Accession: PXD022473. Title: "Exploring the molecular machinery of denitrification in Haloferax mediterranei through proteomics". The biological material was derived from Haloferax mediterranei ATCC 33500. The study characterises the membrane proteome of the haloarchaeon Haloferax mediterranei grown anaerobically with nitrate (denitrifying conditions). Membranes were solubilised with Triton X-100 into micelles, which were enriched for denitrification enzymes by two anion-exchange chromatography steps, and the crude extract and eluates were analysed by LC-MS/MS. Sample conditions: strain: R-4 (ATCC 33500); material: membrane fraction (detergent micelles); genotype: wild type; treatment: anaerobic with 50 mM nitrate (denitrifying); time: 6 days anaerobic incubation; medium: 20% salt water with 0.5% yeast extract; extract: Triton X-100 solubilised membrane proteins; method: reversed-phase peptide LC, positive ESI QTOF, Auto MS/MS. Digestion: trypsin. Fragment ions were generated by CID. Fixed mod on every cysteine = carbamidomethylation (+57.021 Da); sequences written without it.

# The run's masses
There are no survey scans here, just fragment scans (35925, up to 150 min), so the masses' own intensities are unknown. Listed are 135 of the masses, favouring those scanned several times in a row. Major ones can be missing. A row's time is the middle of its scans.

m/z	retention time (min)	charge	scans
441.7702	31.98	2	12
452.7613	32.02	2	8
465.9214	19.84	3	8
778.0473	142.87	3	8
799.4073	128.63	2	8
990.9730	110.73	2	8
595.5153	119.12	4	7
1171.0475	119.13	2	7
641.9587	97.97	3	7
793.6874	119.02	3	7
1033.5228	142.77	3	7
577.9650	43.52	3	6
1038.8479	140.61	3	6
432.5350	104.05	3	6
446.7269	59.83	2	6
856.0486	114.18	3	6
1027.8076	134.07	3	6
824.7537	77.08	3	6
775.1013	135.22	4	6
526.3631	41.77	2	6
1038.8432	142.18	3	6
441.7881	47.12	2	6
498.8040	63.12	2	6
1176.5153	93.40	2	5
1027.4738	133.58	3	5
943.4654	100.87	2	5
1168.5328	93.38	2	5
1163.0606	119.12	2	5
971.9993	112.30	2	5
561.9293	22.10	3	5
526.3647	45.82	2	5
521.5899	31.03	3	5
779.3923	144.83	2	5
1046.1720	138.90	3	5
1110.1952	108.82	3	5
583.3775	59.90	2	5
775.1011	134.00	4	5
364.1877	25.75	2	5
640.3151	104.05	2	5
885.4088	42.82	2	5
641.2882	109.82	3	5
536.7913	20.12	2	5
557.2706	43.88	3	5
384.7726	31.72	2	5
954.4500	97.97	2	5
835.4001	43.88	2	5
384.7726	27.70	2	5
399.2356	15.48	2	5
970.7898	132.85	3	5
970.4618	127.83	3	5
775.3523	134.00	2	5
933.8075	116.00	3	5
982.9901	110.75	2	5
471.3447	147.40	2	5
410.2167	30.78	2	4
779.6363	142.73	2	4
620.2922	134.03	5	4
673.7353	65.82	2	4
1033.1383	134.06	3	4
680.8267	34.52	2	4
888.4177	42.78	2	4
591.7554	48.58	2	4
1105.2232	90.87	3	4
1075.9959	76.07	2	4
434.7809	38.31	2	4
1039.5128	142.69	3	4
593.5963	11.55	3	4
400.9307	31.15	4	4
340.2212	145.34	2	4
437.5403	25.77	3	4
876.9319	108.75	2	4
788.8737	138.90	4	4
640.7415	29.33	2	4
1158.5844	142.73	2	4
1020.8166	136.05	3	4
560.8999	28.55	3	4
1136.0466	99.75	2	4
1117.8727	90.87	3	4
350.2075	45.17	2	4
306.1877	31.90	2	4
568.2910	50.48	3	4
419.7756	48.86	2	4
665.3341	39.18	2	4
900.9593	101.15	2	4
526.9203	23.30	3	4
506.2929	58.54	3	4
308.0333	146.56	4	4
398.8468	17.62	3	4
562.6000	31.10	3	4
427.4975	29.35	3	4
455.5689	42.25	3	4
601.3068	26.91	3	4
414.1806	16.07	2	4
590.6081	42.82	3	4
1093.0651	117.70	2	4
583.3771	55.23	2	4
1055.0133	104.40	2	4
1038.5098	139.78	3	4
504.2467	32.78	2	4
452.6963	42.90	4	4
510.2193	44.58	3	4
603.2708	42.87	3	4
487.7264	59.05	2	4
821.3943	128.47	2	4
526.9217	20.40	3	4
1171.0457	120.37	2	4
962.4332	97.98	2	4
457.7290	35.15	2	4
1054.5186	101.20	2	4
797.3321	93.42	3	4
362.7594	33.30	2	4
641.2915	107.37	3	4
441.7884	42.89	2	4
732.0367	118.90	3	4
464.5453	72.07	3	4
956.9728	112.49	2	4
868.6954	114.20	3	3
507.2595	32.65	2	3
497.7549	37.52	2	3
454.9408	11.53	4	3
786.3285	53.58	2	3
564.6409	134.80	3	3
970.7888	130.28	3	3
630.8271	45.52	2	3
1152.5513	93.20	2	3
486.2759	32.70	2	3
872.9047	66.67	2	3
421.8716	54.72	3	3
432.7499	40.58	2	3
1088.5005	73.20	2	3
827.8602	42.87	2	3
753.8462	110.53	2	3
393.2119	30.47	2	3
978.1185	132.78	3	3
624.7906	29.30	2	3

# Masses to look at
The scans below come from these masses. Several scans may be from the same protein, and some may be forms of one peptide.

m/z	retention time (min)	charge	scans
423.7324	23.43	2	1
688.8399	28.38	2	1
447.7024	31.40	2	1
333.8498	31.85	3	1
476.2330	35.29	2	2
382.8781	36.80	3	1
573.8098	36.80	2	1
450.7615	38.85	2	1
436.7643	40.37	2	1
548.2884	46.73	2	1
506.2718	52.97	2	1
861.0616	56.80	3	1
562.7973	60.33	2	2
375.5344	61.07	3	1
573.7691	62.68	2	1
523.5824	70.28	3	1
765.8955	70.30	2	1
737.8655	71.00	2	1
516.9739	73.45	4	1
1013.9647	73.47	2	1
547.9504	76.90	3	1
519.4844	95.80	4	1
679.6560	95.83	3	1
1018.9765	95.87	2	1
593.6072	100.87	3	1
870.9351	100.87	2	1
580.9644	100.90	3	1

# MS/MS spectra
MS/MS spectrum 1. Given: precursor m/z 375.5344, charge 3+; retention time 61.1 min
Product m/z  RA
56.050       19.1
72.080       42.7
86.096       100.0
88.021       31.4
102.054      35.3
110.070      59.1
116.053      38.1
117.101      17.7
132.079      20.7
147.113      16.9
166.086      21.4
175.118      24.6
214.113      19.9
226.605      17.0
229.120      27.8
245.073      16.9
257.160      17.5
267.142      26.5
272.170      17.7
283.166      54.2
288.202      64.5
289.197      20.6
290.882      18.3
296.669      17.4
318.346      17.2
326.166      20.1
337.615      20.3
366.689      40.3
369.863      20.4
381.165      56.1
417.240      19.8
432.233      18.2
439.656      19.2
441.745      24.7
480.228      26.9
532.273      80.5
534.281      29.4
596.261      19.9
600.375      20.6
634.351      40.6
Ranked matches:
#1 GWHVLDEIR (prob. 0.99)
From: Aldo/keto reductase (HFX_1006, I3R3B4)
Peaks accounted for: y1 175.118 | y2 288.202 | y3 417.240 | y4 532.273 | y8 2+ 534.281 | b3 381.165 | b4 480.228 | y7-H2O 2+ 432.233 | prec-NH3 3+ 369.863 | imm. V 72.080 | imm. L/I 86.096 | imm. E 102.054 | imm. H 110.070

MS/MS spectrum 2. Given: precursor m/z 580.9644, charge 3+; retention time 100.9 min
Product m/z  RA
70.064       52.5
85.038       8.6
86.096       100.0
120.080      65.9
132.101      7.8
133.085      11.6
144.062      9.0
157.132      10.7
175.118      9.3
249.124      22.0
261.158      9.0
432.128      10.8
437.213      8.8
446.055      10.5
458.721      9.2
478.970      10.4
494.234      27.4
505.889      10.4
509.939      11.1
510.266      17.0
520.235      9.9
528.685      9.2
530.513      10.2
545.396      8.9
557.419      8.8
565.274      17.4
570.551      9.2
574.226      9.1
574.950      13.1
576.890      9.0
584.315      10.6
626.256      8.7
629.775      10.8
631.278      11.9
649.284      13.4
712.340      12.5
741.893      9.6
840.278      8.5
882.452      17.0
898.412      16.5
Ranked matches:
#1 TFVGDEPIGLFAGFDR (prob. 0.90)
From: Uncharacterized protein (HFX_2910, I3R8M0)
Peaks accounted for: y1 175.118 | y3 437.213 | y4 494.234 | y5 565.274 | y6 712.340 | y8 882.452 | b2 249.124 | b5 520.235 | b6 649.284 | b6-H2O 631.278 | prec-H2O 3+ 574.950 | int(LF) 261.158 | imm. P 70.064 | imm. L/I 86.096 | imm. F 120.080

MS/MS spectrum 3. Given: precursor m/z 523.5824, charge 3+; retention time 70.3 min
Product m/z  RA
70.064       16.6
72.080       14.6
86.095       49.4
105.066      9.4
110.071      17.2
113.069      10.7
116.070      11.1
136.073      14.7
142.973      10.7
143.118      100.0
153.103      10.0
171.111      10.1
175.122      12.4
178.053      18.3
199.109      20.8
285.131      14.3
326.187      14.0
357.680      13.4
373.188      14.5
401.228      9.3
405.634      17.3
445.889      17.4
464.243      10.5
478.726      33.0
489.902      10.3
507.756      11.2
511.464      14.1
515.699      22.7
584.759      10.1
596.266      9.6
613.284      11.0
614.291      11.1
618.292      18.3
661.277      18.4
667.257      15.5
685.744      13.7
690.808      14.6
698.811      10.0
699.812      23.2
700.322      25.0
Ranked matches: not identified

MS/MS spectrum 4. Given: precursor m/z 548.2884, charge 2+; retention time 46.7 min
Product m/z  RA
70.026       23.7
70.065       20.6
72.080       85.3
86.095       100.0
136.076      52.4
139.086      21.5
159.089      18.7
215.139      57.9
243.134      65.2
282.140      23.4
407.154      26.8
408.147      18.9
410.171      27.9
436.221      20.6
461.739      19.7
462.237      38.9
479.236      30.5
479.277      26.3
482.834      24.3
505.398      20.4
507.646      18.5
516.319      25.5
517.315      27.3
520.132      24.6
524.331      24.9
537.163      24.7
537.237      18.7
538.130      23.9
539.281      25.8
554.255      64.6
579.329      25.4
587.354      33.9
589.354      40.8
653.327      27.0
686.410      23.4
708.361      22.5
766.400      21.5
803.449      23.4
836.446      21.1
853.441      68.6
Ranked matches:
#1 LESLVSEYR (prob. 0.99)
From: Replication factor A (rpaA, I3R1A8)
Peaks accounted for: y4 554.255 | y5 653.327 | y6 766.400 | y7 853.441 | b2 243.134 | y4-NH3 537.237 | a2 215.139 | prec-H2O 2+ 539.281 | imm. V 72.080 | imm. L/I 86.095 | imm. Y 136.076

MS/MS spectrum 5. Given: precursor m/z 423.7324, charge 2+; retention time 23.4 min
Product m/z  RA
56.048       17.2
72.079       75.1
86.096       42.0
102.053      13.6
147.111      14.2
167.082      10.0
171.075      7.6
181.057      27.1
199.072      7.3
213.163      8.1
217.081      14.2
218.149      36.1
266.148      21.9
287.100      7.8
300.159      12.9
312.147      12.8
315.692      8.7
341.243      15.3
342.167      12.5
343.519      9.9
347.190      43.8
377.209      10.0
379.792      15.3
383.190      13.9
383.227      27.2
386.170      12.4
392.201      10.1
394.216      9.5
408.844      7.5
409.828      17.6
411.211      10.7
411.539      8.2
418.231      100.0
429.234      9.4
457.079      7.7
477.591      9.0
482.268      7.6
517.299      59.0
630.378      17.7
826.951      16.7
Ranked matches:
#1 ESLVAEAK (prob. 0.99)
From: Copper-containing nitrite reductase (sufI, I3R1X4)
Peaks accounted for: y1 147.111 | y2 218.149 | y3 347.190 | y4 418.231 | y5 517.299 | y6 630.378 | y6 2+ 315.692 | b2 217.081 | b4 429.234 | b2-H2O 199.072 | b5-H2O 482.268 | a1 102.053 | imm. V 72.079 | imm. L/I 86.096

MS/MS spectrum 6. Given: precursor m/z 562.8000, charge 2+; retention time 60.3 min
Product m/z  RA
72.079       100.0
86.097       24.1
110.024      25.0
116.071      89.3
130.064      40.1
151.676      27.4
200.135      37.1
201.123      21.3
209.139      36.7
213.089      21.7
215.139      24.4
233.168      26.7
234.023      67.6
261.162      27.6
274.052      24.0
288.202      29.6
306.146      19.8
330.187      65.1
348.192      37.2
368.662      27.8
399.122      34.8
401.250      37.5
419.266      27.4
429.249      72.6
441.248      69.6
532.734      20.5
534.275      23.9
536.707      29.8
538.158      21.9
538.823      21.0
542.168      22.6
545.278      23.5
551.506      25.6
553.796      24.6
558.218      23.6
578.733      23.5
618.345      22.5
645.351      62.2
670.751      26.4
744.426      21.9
Ranked matches:
#1 GWHVLDEIR (prob. 0.99)
From: Aldo/keto reductase (HFX_1006, I3R3B4)
Peaks accounted for: y2 288.202 | y5 645.351 | y6 744.426 | y7 2+ 441.248 | y8 2+ 534.275 | prec-H2O 2+ 553.796 | imm. V 72.079 | imm. L/I 86.097

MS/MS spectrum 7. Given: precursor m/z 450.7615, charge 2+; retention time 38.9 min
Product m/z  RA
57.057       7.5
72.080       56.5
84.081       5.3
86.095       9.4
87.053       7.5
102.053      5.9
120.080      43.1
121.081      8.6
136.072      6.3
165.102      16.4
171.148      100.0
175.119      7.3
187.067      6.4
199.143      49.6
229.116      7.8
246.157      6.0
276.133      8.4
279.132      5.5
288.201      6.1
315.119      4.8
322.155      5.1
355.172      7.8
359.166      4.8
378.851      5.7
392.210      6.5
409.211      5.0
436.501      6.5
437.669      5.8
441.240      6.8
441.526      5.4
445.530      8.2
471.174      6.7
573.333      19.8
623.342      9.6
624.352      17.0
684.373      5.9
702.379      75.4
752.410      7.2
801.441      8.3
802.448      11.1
Ranked matches:
#1 VVEGDLIR (prob. 0.99)
From: Copper-containing nitrite reductase (sufI, I3R1X4)
Peaks accounted for: y1 175.119 | y2 288.201 | y5 573.333 | y6 702.379 | y7 801.441 | b2 199.143 | a2 171.148 | int(VE) 229.116 | imm. V 72.080 | imm. L/I 86.095 | imm. E 102.053

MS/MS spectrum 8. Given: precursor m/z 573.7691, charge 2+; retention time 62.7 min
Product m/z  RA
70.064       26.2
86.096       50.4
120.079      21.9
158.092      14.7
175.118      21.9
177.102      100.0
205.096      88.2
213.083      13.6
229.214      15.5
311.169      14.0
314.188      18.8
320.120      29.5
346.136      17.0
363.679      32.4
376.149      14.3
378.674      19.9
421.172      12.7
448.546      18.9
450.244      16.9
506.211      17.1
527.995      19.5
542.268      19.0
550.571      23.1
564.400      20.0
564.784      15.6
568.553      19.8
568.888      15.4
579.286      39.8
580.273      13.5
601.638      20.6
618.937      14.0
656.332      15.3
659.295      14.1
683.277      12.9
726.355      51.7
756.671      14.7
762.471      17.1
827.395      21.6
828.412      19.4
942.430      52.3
Ranked matches:
#1 GFDTFEQFR (prob. 0.99)
From: Uncharacterized protein (HFX_2910, I3R8M0)
Peaks accounted for: y1 175.118 | y3 450.244 | y4 579.286 | y5 726.355 | y5 2+ 363.679 | y6 827.395 | y7 942.430 | b2 205.096 | b3 320.120 | b4 421.172 | y1-NH3 158.092 | a2 177.102 | imm. F 120.079

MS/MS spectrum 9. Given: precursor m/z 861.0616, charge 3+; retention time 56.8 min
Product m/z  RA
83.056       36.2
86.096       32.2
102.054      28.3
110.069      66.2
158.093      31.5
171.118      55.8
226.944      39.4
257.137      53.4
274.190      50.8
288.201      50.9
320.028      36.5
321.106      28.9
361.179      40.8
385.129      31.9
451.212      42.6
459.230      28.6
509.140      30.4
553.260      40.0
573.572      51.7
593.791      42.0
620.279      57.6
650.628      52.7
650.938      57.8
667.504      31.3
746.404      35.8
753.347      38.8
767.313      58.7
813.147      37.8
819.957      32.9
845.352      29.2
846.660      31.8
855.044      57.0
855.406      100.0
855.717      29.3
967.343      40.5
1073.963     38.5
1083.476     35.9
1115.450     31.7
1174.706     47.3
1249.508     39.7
Ranked matches:
#1 VADRPEEYCEFHSSQITDELR (prob. 0.60)
From: Copper-containing nitrite reductase (sufI, I3R1X4), if the peptide is right
Peaks accounted for: y2 288.201 | y6 746.404 | b10 1249.508 | b12 2+ 767.313 | y1-NH3 158.093 | b14-H2O 2+ 845.352 | b18-H2O 2+ 1073.963 | prec-H2O 3+ 855.044 | imm. L/I 86.096 | imm. E 102.054 | imm. H 110.069

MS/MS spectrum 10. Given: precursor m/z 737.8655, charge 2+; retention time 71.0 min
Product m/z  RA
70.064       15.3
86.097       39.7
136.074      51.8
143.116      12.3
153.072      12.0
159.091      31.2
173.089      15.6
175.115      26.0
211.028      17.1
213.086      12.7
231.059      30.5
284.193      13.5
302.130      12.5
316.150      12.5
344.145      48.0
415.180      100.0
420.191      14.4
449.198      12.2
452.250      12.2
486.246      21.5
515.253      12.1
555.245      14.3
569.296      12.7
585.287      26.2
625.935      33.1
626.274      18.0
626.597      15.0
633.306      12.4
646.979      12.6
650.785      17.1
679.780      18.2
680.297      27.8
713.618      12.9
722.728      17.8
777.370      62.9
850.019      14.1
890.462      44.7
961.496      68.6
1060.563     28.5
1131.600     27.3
Ranked matches:
#1 DDIAVALDSVDVSR (prob. 0.90)
From: Uncharacterized protein (HFX_2910, I3R8M0)
Peaks accounted for: y7 777.370 | y8 890.462 | y9 961.496 | y10 1060.563 | y11 1131.600 | b2 231.059 | b3 344.145 | b4 415.180 | b6 585.287 | a3 316.150 | imm. L/I 86.097

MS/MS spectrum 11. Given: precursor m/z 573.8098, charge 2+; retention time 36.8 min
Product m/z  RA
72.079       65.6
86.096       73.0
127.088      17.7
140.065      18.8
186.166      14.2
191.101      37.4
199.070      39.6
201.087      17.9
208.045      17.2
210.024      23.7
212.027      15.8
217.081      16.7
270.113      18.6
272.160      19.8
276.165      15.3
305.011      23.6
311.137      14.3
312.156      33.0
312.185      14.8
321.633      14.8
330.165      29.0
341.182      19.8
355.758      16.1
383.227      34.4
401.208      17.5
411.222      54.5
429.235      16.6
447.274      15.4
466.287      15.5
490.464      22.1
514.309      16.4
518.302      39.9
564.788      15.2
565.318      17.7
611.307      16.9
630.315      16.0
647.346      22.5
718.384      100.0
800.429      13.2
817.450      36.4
Relative to scan 5, the neutral mass is about 300.15 Da heavier. Shared peaks include scan 5's b2 and b4. Shifted by that mass: that scan's y2 to 518.302 (y4 here), y3 to 647.346 (y5 here), y4 to 718.384 (y6 here), y5 to 817.450 (y7 here).
Ranked matches:
#1 ESLVAEAK(carb)TR (prob. 0.90)
From: Copper-containing nitrite reductase (sufI, I3R1X4)
Peaks accounted for: y2 276.165 | y4 518.302 | y5 647.346 | y6 718.384 | y7 817.450 | b2 217.081 | b3 330.165 | b4 429.235 | y5-NH3 630.315 | y7-NH3 800.429 | b2-H2O 199.070 | b3-H2O 312.156 | b4-H2O 411.222 | b6-H2O 611.307 | int(AE) 201.087 | imm. V 72.079 | imm. L/I 86.096

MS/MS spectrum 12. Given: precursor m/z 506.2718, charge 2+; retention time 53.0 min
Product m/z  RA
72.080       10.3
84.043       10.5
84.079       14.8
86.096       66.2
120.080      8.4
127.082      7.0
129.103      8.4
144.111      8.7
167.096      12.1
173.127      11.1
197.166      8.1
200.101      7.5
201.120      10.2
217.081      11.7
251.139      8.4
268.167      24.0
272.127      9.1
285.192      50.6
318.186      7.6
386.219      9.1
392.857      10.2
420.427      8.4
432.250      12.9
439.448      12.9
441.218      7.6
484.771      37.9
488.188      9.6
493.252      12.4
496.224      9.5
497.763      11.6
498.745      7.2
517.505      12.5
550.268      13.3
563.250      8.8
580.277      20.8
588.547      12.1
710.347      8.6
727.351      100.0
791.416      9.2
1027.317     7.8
Ranked matches:
#1 LK(carb)FSNFGR (prob. 0.35)
From: Copper-containing nitrite reductase (sufI, I3R1X4), if the peptide is right
Peaks accounted for: y4 493.252 | y5 580.277 | y6 727.351 | b2 285.192 | y5-NH3 563.250 | y7-NH3 2+ 441.218 | b2-NH3 268.167 | prec-NH3 2+ 497.763 | imm. L/I 86.096 | imm. F 120.080

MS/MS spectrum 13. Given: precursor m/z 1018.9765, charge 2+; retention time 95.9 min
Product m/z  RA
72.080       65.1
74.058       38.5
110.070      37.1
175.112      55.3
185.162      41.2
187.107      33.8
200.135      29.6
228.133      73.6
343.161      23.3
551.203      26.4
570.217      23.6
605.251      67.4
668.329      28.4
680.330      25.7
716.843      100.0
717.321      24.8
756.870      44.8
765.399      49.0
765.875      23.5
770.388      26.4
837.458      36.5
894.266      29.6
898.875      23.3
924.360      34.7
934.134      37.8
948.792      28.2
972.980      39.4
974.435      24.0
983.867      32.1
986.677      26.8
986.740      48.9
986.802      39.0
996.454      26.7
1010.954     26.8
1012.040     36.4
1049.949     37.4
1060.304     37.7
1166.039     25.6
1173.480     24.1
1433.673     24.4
Ranked matches:
#1 NLDFDPHDFLTQFNTGR (prob. 0.90)
From: Copper-containing nitrite reductase (sufI, I3R1X4)
Peaks accounted for: y11 2+ 668.329 | y12 2+ 716.843 | b2 228.133 | b3 343.161 | b5 605.251 | imm. T 74.058 | imm. H 110.070

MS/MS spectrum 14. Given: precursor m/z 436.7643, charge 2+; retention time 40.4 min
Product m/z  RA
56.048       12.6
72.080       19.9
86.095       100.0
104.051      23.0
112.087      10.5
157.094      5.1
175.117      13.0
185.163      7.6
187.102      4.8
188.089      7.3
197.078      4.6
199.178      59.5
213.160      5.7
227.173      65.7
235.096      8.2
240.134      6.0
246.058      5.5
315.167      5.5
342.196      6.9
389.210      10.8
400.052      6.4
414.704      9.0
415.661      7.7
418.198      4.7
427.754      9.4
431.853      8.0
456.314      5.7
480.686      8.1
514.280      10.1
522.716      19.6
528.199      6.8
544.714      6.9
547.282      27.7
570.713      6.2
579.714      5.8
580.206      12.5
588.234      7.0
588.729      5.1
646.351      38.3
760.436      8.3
Ranked matches:
#1 LLVSAVDR (prob. 0.95)
From: Saccharopine dehydrogenase (HFX_6053, I3RAC0)
Peaks accounted for: y1 175.117 | y3 389.210 | y5 547.282 | y6 646.351 | b2 227.173 | y6-NH3 2+ 315.167 | a2 199.178 | prec-H2O 2+ 427.754 | int(LV-CO) 185.163 | int(LV) 213.160 | imm. V 72.080 | imm. L/I 86.095 | imm. R-NH3 112.087

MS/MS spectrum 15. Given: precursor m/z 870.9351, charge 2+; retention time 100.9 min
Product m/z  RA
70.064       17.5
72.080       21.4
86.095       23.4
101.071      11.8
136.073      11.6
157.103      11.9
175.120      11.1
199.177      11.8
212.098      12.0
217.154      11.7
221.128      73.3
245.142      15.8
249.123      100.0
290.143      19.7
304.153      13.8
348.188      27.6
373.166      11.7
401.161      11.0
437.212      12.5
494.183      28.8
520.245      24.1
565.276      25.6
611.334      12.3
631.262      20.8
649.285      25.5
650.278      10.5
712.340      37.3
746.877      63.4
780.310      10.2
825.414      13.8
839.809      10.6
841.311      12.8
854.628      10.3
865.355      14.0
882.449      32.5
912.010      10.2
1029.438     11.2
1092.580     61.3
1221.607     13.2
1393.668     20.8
Same neutral mass as scan 2, in a different charge state and at about the same time. Shared peaks include that scan's b2, b5, b6, y1, y3, y5, y6 and y8.
Ranked matches:
#1 TFVGDEPIGLFAGFDR (prob. 0.99)
From: Uncharacterized protein (HFX_2910, I3R8M0)
Peaks accounted for: y1 175.120 | y2 290.143 | y3 437.212 | y5 565.276 | y6 712.340 | y7 825.414 | y8 882.449 | y10 1092.580 | y11 1221.607 | y13 1393.668 | y14 2+ 746.877 | b2 249.123 | b3 348.188 | b5 520.245 | b6 649.285 | b6-H2O 631.262 | a2 221.128 | imm. P 70.064 | imm. V 72.080 | imm. L/I 86.095

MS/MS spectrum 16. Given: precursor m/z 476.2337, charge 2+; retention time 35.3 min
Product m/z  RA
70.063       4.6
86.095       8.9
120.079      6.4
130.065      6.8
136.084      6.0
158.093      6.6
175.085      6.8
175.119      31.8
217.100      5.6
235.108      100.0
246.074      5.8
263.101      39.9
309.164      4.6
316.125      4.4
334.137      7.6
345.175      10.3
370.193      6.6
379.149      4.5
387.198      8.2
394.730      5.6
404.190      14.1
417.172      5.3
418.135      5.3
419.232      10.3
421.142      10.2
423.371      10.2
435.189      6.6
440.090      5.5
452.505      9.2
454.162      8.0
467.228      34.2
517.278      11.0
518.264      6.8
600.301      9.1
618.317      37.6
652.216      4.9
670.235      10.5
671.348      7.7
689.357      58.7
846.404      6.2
Ranked matches:
#1 DFATLNDR (prob. 0.99)
From: Uncharacterized protein (HFX_2910, I3R8M0)
Peaks accounted for: y1 175.119 | y3 404.190 | y4 517.278 | y5 618.317 | y6 689.357 | b2 263.101 | b3 334.137 | b4 435.189 | y1-NH3 158.093 | y5-H2O 600.301 | y6-H2O 671.348 | b3-H2O 316.125 | b4-H2O 417.172 | a2 235.108 | prec-H2O 2+ 467.228 | imm. L/I 86.095 | imm. F 120.079

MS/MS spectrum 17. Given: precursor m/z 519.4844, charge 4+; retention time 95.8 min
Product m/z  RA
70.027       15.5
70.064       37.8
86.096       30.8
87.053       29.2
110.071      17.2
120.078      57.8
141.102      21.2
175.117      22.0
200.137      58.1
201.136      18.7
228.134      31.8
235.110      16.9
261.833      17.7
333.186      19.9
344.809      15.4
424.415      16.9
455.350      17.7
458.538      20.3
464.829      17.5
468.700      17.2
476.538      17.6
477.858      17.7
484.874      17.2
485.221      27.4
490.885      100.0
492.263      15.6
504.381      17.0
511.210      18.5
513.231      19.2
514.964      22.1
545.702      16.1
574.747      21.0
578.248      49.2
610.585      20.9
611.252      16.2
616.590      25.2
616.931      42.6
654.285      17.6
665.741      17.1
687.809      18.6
Ranked matches: no confident match

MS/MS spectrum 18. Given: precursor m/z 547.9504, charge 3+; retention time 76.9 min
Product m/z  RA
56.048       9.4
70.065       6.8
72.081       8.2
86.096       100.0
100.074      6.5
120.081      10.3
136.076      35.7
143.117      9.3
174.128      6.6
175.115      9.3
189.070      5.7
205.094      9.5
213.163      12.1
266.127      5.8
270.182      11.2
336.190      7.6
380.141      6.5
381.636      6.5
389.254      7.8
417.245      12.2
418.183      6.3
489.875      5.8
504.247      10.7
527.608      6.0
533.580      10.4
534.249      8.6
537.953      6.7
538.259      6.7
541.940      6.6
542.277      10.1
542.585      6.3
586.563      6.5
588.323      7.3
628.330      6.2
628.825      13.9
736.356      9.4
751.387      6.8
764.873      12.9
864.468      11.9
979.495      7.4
Ranked matches:
#1 LGTDYLDLYYIHR (prob. 0.99)
From: Aldo/keto reductase (HFX_1006, I3R3B4)
Peaks accounted for: y4 588.323 | y5 751.387 | y6 864.468 | y7 979.495 | y9 2+ 628.330 | y11 2+ 736.356 | y12 2+ 764.873 | a2 143.117 | prec-H2O 3+ 541.940 | int(TDY) 380.141 | imm. L/I 86.096 | imm. Y 136.076 | prec-H2O 3+ M+1 542.277

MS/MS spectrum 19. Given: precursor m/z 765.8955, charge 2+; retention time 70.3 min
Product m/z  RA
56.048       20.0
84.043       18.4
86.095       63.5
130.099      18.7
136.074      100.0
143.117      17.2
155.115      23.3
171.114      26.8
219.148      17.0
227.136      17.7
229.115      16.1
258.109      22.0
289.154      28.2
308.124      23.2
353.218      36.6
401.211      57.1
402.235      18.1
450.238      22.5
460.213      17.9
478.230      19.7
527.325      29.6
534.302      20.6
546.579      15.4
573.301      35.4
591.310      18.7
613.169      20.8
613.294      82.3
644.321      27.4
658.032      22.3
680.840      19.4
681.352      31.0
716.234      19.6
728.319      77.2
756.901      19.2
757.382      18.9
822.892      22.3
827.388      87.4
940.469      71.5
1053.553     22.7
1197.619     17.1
Ranked matches:
#1 GLYGSIIVDPDPER (prob. 0.99)
From: Copper-containing nitrite reductase (sufI, I3R1X4)
Peaks accounted for: y3 401.211 | y5 613.294 | y6 728.319 | y7 827.388 | y8 940.469 | y9 1053.553 | y11 1197.619 | y12 2+ 680.840 | b2 171.114 | b5 478.230 | b6 591.310 | b5-H2O 460.213 | b6-H2O 573.301 | a2 143.117 | prec-NH3 2+ 757.382 | int(YGS) 308.124 | imm. E-H2O 84.043 | imm. L/I 86.095 | imm. Y 136.074

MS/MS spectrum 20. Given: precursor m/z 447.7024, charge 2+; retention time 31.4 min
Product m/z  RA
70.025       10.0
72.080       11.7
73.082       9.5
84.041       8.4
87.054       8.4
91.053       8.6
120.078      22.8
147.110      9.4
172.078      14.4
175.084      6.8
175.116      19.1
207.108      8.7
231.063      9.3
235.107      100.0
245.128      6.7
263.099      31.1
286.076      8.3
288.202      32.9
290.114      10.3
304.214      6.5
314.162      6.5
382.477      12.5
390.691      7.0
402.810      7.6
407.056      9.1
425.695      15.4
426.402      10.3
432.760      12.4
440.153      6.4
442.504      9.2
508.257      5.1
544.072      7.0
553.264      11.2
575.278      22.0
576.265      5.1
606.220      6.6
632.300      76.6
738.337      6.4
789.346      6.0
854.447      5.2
Ranked matches:
#1 DFGGDDLR (prob. 0.95)
From: Uncharacterized protein (HFX_2910, I3R8M0)
Peaks accounted for: y1 175.116 | y2 288.202 | y5 575.278 | y6 632.300 | b2 263.099 | a2 235.107 | imm. F 120.078

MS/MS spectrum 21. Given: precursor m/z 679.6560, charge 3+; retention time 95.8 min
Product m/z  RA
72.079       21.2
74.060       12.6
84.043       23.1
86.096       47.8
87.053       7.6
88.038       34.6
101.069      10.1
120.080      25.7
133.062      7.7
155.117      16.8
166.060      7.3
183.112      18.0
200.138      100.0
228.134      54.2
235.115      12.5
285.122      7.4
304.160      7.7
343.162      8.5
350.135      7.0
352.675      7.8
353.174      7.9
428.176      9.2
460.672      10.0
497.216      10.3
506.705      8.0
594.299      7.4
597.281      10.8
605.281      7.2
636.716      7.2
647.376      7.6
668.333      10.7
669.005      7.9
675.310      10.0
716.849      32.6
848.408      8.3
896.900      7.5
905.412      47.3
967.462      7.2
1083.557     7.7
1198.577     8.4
The same neutral mass as scan 13, at another charge and at about the same time. Recurring here: scan 13's b2, b3, y11 2+ and y12 2+.
Ranked matches:
#1 NLDFDPHDFLTQFNTGR (prob. 0.90)
From: Copper-containing nitrite reductase (sufI, I3R1X4)
Peaks accounted for: y5 594.299 | y9 1083.557 | y10 1198.577 | y11 2+ 668.333 | y12 2+ 716.849 | y15 2+ 905.412 | b2 228.134 | b3 343.162 | y6-H2O 2+ 352.675 | y6-NH3 2+ 353.174 | y15-NH3 2+ 896.900 | a2 200.138 | int(FDPH) 497.216 | imm. T 74.060 | imm. Q-NH3 84.043 | imm. L/I 86.096 | imm. D 88.038 | imm. Q 101.069 | imm. F 120.080

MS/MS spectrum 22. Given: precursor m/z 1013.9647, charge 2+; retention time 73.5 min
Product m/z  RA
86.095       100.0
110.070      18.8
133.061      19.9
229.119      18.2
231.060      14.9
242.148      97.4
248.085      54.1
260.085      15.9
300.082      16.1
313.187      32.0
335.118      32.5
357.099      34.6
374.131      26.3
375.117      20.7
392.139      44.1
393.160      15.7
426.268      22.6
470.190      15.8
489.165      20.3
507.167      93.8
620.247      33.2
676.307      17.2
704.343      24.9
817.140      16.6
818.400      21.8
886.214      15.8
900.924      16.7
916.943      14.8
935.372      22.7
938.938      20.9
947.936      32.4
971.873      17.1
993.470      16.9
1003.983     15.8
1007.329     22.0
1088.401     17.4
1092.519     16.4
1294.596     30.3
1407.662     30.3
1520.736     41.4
Ranked matches:
#1 IQALADEHDVSDLLDGSDN (prob. 0.99)
From: Uncharacterized protein (HFX_2910, I3R8M0)
Peaks accounted for: y1 133.061 | y2 248.085 | y3 335.118 | y4 392.139 | y5 507.167 | y6 620.247 | y9 935.372 | b2 242.148 | b3 313.187 | b4 426.268 | b9 993.470 | b10 1092.519 | b12 1294.596 | b13 1407.662 | b13 2+ 704.343 | b14 1520.736 | b15 2+ 818.400 | b18 2+ 947.936 | y2-NH3 231.060 | y4-H2O 374.131 | y4-NH3 375.117 | y5-H2O 489.165 | b18-H2O 2+ 938.938 | int(DL) 229.119 | int(DGS) 260.085 | imm. L/I 86.095 | imm. H 110.070

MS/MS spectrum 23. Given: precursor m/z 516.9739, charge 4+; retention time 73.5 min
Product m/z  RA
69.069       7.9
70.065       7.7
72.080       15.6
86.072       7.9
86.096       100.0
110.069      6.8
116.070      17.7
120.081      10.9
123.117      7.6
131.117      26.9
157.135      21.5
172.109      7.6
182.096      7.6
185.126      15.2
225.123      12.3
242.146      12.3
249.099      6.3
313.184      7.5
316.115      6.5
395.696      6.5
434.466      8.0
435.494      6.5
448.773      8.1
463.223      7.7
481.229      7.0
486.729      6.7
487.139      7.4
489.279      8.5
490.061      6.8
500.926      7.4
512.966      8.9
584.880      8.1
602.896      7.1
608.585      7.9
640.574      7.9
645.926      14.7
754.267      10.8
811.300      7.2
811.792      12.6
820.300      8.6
Ranked matches:
#1 IQALADEHDVSDLLDGSDN with a calcium ion in place of two protons (+37.947 Da); the site is not settled (prob. 0.35)
From: Uncharacterized protein (HFX_2910, I3R8M0), if the peptide is right
Peaks accounted for: y15 2+ 820.300 | b2 242.146 | b3 313.184 | y15-H2O 2+ 811.300 | y15-NH3 2+ 811.792 | b2-NH3 225.123 | int(ADE) 316.115 | imm. V 72.080 | imm. L/I 86.096 | imm. H 110.069

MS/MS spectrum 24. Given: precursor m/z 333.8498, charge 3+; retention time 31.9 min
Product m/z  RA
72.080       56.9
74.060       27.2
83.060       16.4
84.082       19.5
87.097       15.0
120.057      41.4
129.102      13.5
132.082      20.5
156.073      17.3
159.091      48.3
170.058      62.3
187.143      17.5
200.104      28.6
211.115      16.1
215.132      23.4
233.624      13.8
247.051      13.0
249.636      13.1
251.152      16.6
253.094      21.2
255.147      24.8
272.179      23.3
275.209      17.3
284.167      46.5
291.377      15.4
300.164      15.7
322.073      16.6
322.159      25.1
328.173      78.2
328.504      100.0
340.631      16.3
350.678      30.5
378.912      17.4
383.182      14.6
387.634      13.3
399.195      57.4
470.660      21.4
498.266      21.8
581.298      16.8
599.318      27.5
Ranked matches:
#1 WLTTVDHK (prob. 0.98)
From: Cytochrome c oxidase subunit I (coxA, I3R2Y8)
Peaks accounted for: y1 2+ 74.060 | y2 284.167 | y3 399.195 | y3 2+ 200.104 | y4 498.266 | y4 2+ 249.636 | y5 599.318 | y5 2+ 300.164 | y6 2+ 350.678 | y1-H2O 129.102 | y5-H2O 581.298 | a2 272.179 | prec-NH3 3+ 328.173 | int(DH) 253.094 | imm. V 72.080 | imm. K-NH3 84.082 | imm. W 159.091

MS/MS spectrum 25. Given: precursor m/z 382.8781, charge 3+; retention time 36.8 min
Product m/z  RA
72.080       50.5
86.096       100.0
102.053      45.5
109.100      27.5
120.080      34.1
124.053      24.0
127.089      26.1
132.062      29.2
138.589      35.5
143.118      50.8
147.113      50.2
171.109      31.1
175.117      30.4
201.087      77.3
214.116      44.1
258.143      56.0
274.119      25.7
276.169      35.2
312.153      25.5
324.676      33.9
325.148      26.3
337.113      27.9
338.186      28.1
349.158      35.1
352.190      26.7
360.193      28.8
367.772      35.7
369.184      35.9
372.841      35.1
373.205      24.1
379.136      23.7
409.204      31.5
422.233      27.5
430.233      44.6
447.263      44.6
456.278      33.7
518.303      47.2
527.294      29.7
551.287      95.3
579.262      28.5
Ranked matches:
#1 ESLVAEAK(carb)TR (prob. 0.35)
From: Copper-containing nitrite reductase (sufI, I3R1X4), if the peptide is right
Peaks accounted for: y1 175.117 | y2 276.169 | y2 2+ 138.589 | y3 447.263 | y4 518.303 | y3-NH3 430.233 | b3-H2O 312.153 | a1 102.053 | imm. V 72.080 | imm. L/I 86.096

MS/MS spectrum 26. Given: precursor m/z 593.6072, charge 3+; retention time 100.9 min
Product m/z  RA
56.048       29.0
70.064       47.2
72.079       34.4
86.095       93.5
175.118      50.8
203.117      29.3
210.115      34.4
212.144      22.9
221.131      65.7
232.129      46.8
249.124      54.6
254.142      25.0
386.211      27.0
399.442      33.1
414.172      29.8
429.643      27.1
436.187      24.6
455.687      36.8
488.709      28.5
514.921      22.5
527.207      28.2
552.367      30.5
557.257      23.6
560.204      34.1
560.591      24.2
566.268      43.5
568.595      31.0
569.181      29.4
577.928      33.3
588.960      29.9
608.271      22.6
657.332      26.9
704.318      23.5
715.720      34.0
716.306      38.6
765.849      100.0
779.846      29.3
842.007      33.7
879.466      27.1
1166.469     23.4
Ranked matches: no peptide assigned

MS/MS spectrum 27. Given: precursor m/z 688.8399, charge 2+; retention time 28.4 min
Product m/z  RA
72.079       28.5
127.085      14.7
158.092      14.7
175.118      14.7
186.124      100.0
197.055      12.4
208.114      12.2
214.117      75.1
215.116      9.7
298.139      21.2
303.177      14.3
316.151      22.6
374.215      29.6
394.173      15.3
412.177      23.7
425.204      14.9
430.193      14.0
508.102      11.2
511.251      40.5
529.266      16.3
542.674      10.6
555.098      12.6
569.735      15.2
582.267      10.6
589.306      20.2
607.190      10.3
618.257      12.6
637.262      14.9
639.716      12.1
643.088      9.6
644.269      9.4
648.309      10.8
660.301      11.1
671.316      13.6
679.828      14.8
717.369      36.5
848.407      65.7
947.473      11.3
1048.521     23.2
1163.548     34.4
Ranked matches:
#1 NVDTVMQSQAQR (prob. 0.90)
From: Copper-containing nitrite reductase (sufI, I3R1X4)
Peaks accounted for: y1 175.118 | y2 303.177 | y3 374.215 | y5 589.306 | y6 717.369 | y7 848.407 | y8 947.473 | y9 1048.521 | y10 1163.548 | b2 214.117 | b4 430.193 | b5 529.266 | b6 660.301 | y1-NH3 158.092 | b4-H2O 412.177 | b5-H2O 511.251 | a2 186.124 | prec-H2O 2+ 679.828 | int(VDT-H2O) 298.139 | int(VDT) 316.151 | imm. V 72.079

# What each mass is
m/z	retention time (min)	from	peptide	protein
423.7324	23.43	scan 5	ESLVAEAK	sufI
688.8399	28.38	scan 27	NVDTVMQSQAQR	sufI
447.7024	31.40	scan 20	DFGGDDLR	Uncharacterized protein (I3R8M0)
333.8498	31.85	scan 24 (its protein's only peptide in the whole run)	WLTTVDHK	coxA (rests on one peptide)
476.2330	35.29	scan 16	DFATLNDR	Uncharacterized protein (I3R8M0)
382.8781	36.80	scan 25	ESLVAEAK(carb)TR (only a guess)	sufI, if the peptide is right
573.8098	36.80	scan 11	ESLVAEAK(carb)TR	sufI
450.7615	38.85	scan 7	VVEGDLIR	sufI
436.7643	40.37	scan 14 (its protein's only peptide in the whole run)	LLVSAVDR	Saccharopine dehydrogenase (I3RAC0) (rests on one peptide)
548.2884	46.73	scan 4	LESLVSEYR	rpaA
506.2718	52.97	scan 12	LK(carb)FSNFGR (only a guess)	sufI, if the peptide is right
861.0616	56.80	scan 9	VADRPEEYCEFHSSQITDELR (uncertain)	sufI, if the peptide is right
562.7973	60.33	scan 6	GWHVLDEIR	Aldo/keto reductase (I3R3B4)
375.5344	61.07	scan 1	GWHVLDEIR	Aldo/keto reductase (I3R3B4)
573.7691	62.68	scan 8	GFDTFEQFR	Uncharacterized protein (I3R8M0)
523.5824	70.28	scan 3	no label	-
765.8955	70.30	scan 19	GLYGSIIVDPDPER	sufI
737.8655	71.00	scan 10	DDIAVALDSVDVSR	Uncharacterized protein (I3R8M0)
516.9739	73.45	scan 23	IQALADEHDVSDLLDGSDN + a calcium ion in place of two protons (+37.947 Da) (site open) (only a guess)	Uncharacterized protein (I3R8M0), if the peptide is right
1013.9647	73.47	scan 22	IQALADEHDVSDLLDGSDN	Uncharacterized protein (I3R8M0)
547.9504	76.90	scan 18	LGTDYLDLYYIHR	Aldo/keto reductase (I3R3B4)
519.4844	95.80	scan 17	no label	-
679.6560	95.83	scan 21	NLDFDPHDFLTQFNTGR	sufI
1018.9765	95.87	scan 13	NLDFDPHDFLTQFNTGR	sufI
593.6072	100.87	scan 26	no label	-
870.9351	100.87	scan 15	TFVGDEPIGLFAGFDR	Uncharacterized protein (I3R8M0)
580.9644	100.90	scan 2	TFVGDEPIGLFAGFDR	Uncharacterized protein (I3R8M0)

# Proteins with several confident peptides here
- Scans 1, 6 and 18: 2 peptides of Aldo/keto reductase (HFX_1006, I3R3B4). These scans cover residues 120-132 and 261-269 of its 340 residues.
- Scans 2, 8, 10, 15, 16, 20 and 22: 6 peptides of Uncharacterized protein (HFX_2910, I3R8M0). These scans cover residues 14-21, 38-51, 80-104 and 110-136 of its 136 residues. Scan 23 may belong here too.
- Scans 5, 7, 11, 13, 19, 21 and 27: 6 peptides of Copper-containing nitrite reductase (sufI, I3R1X4). These scans cover residues 78-94, 148-155, 224-237, 259-268 and 374-385 of its 421 residues. Scans 9, 12 and 25 may belong here too.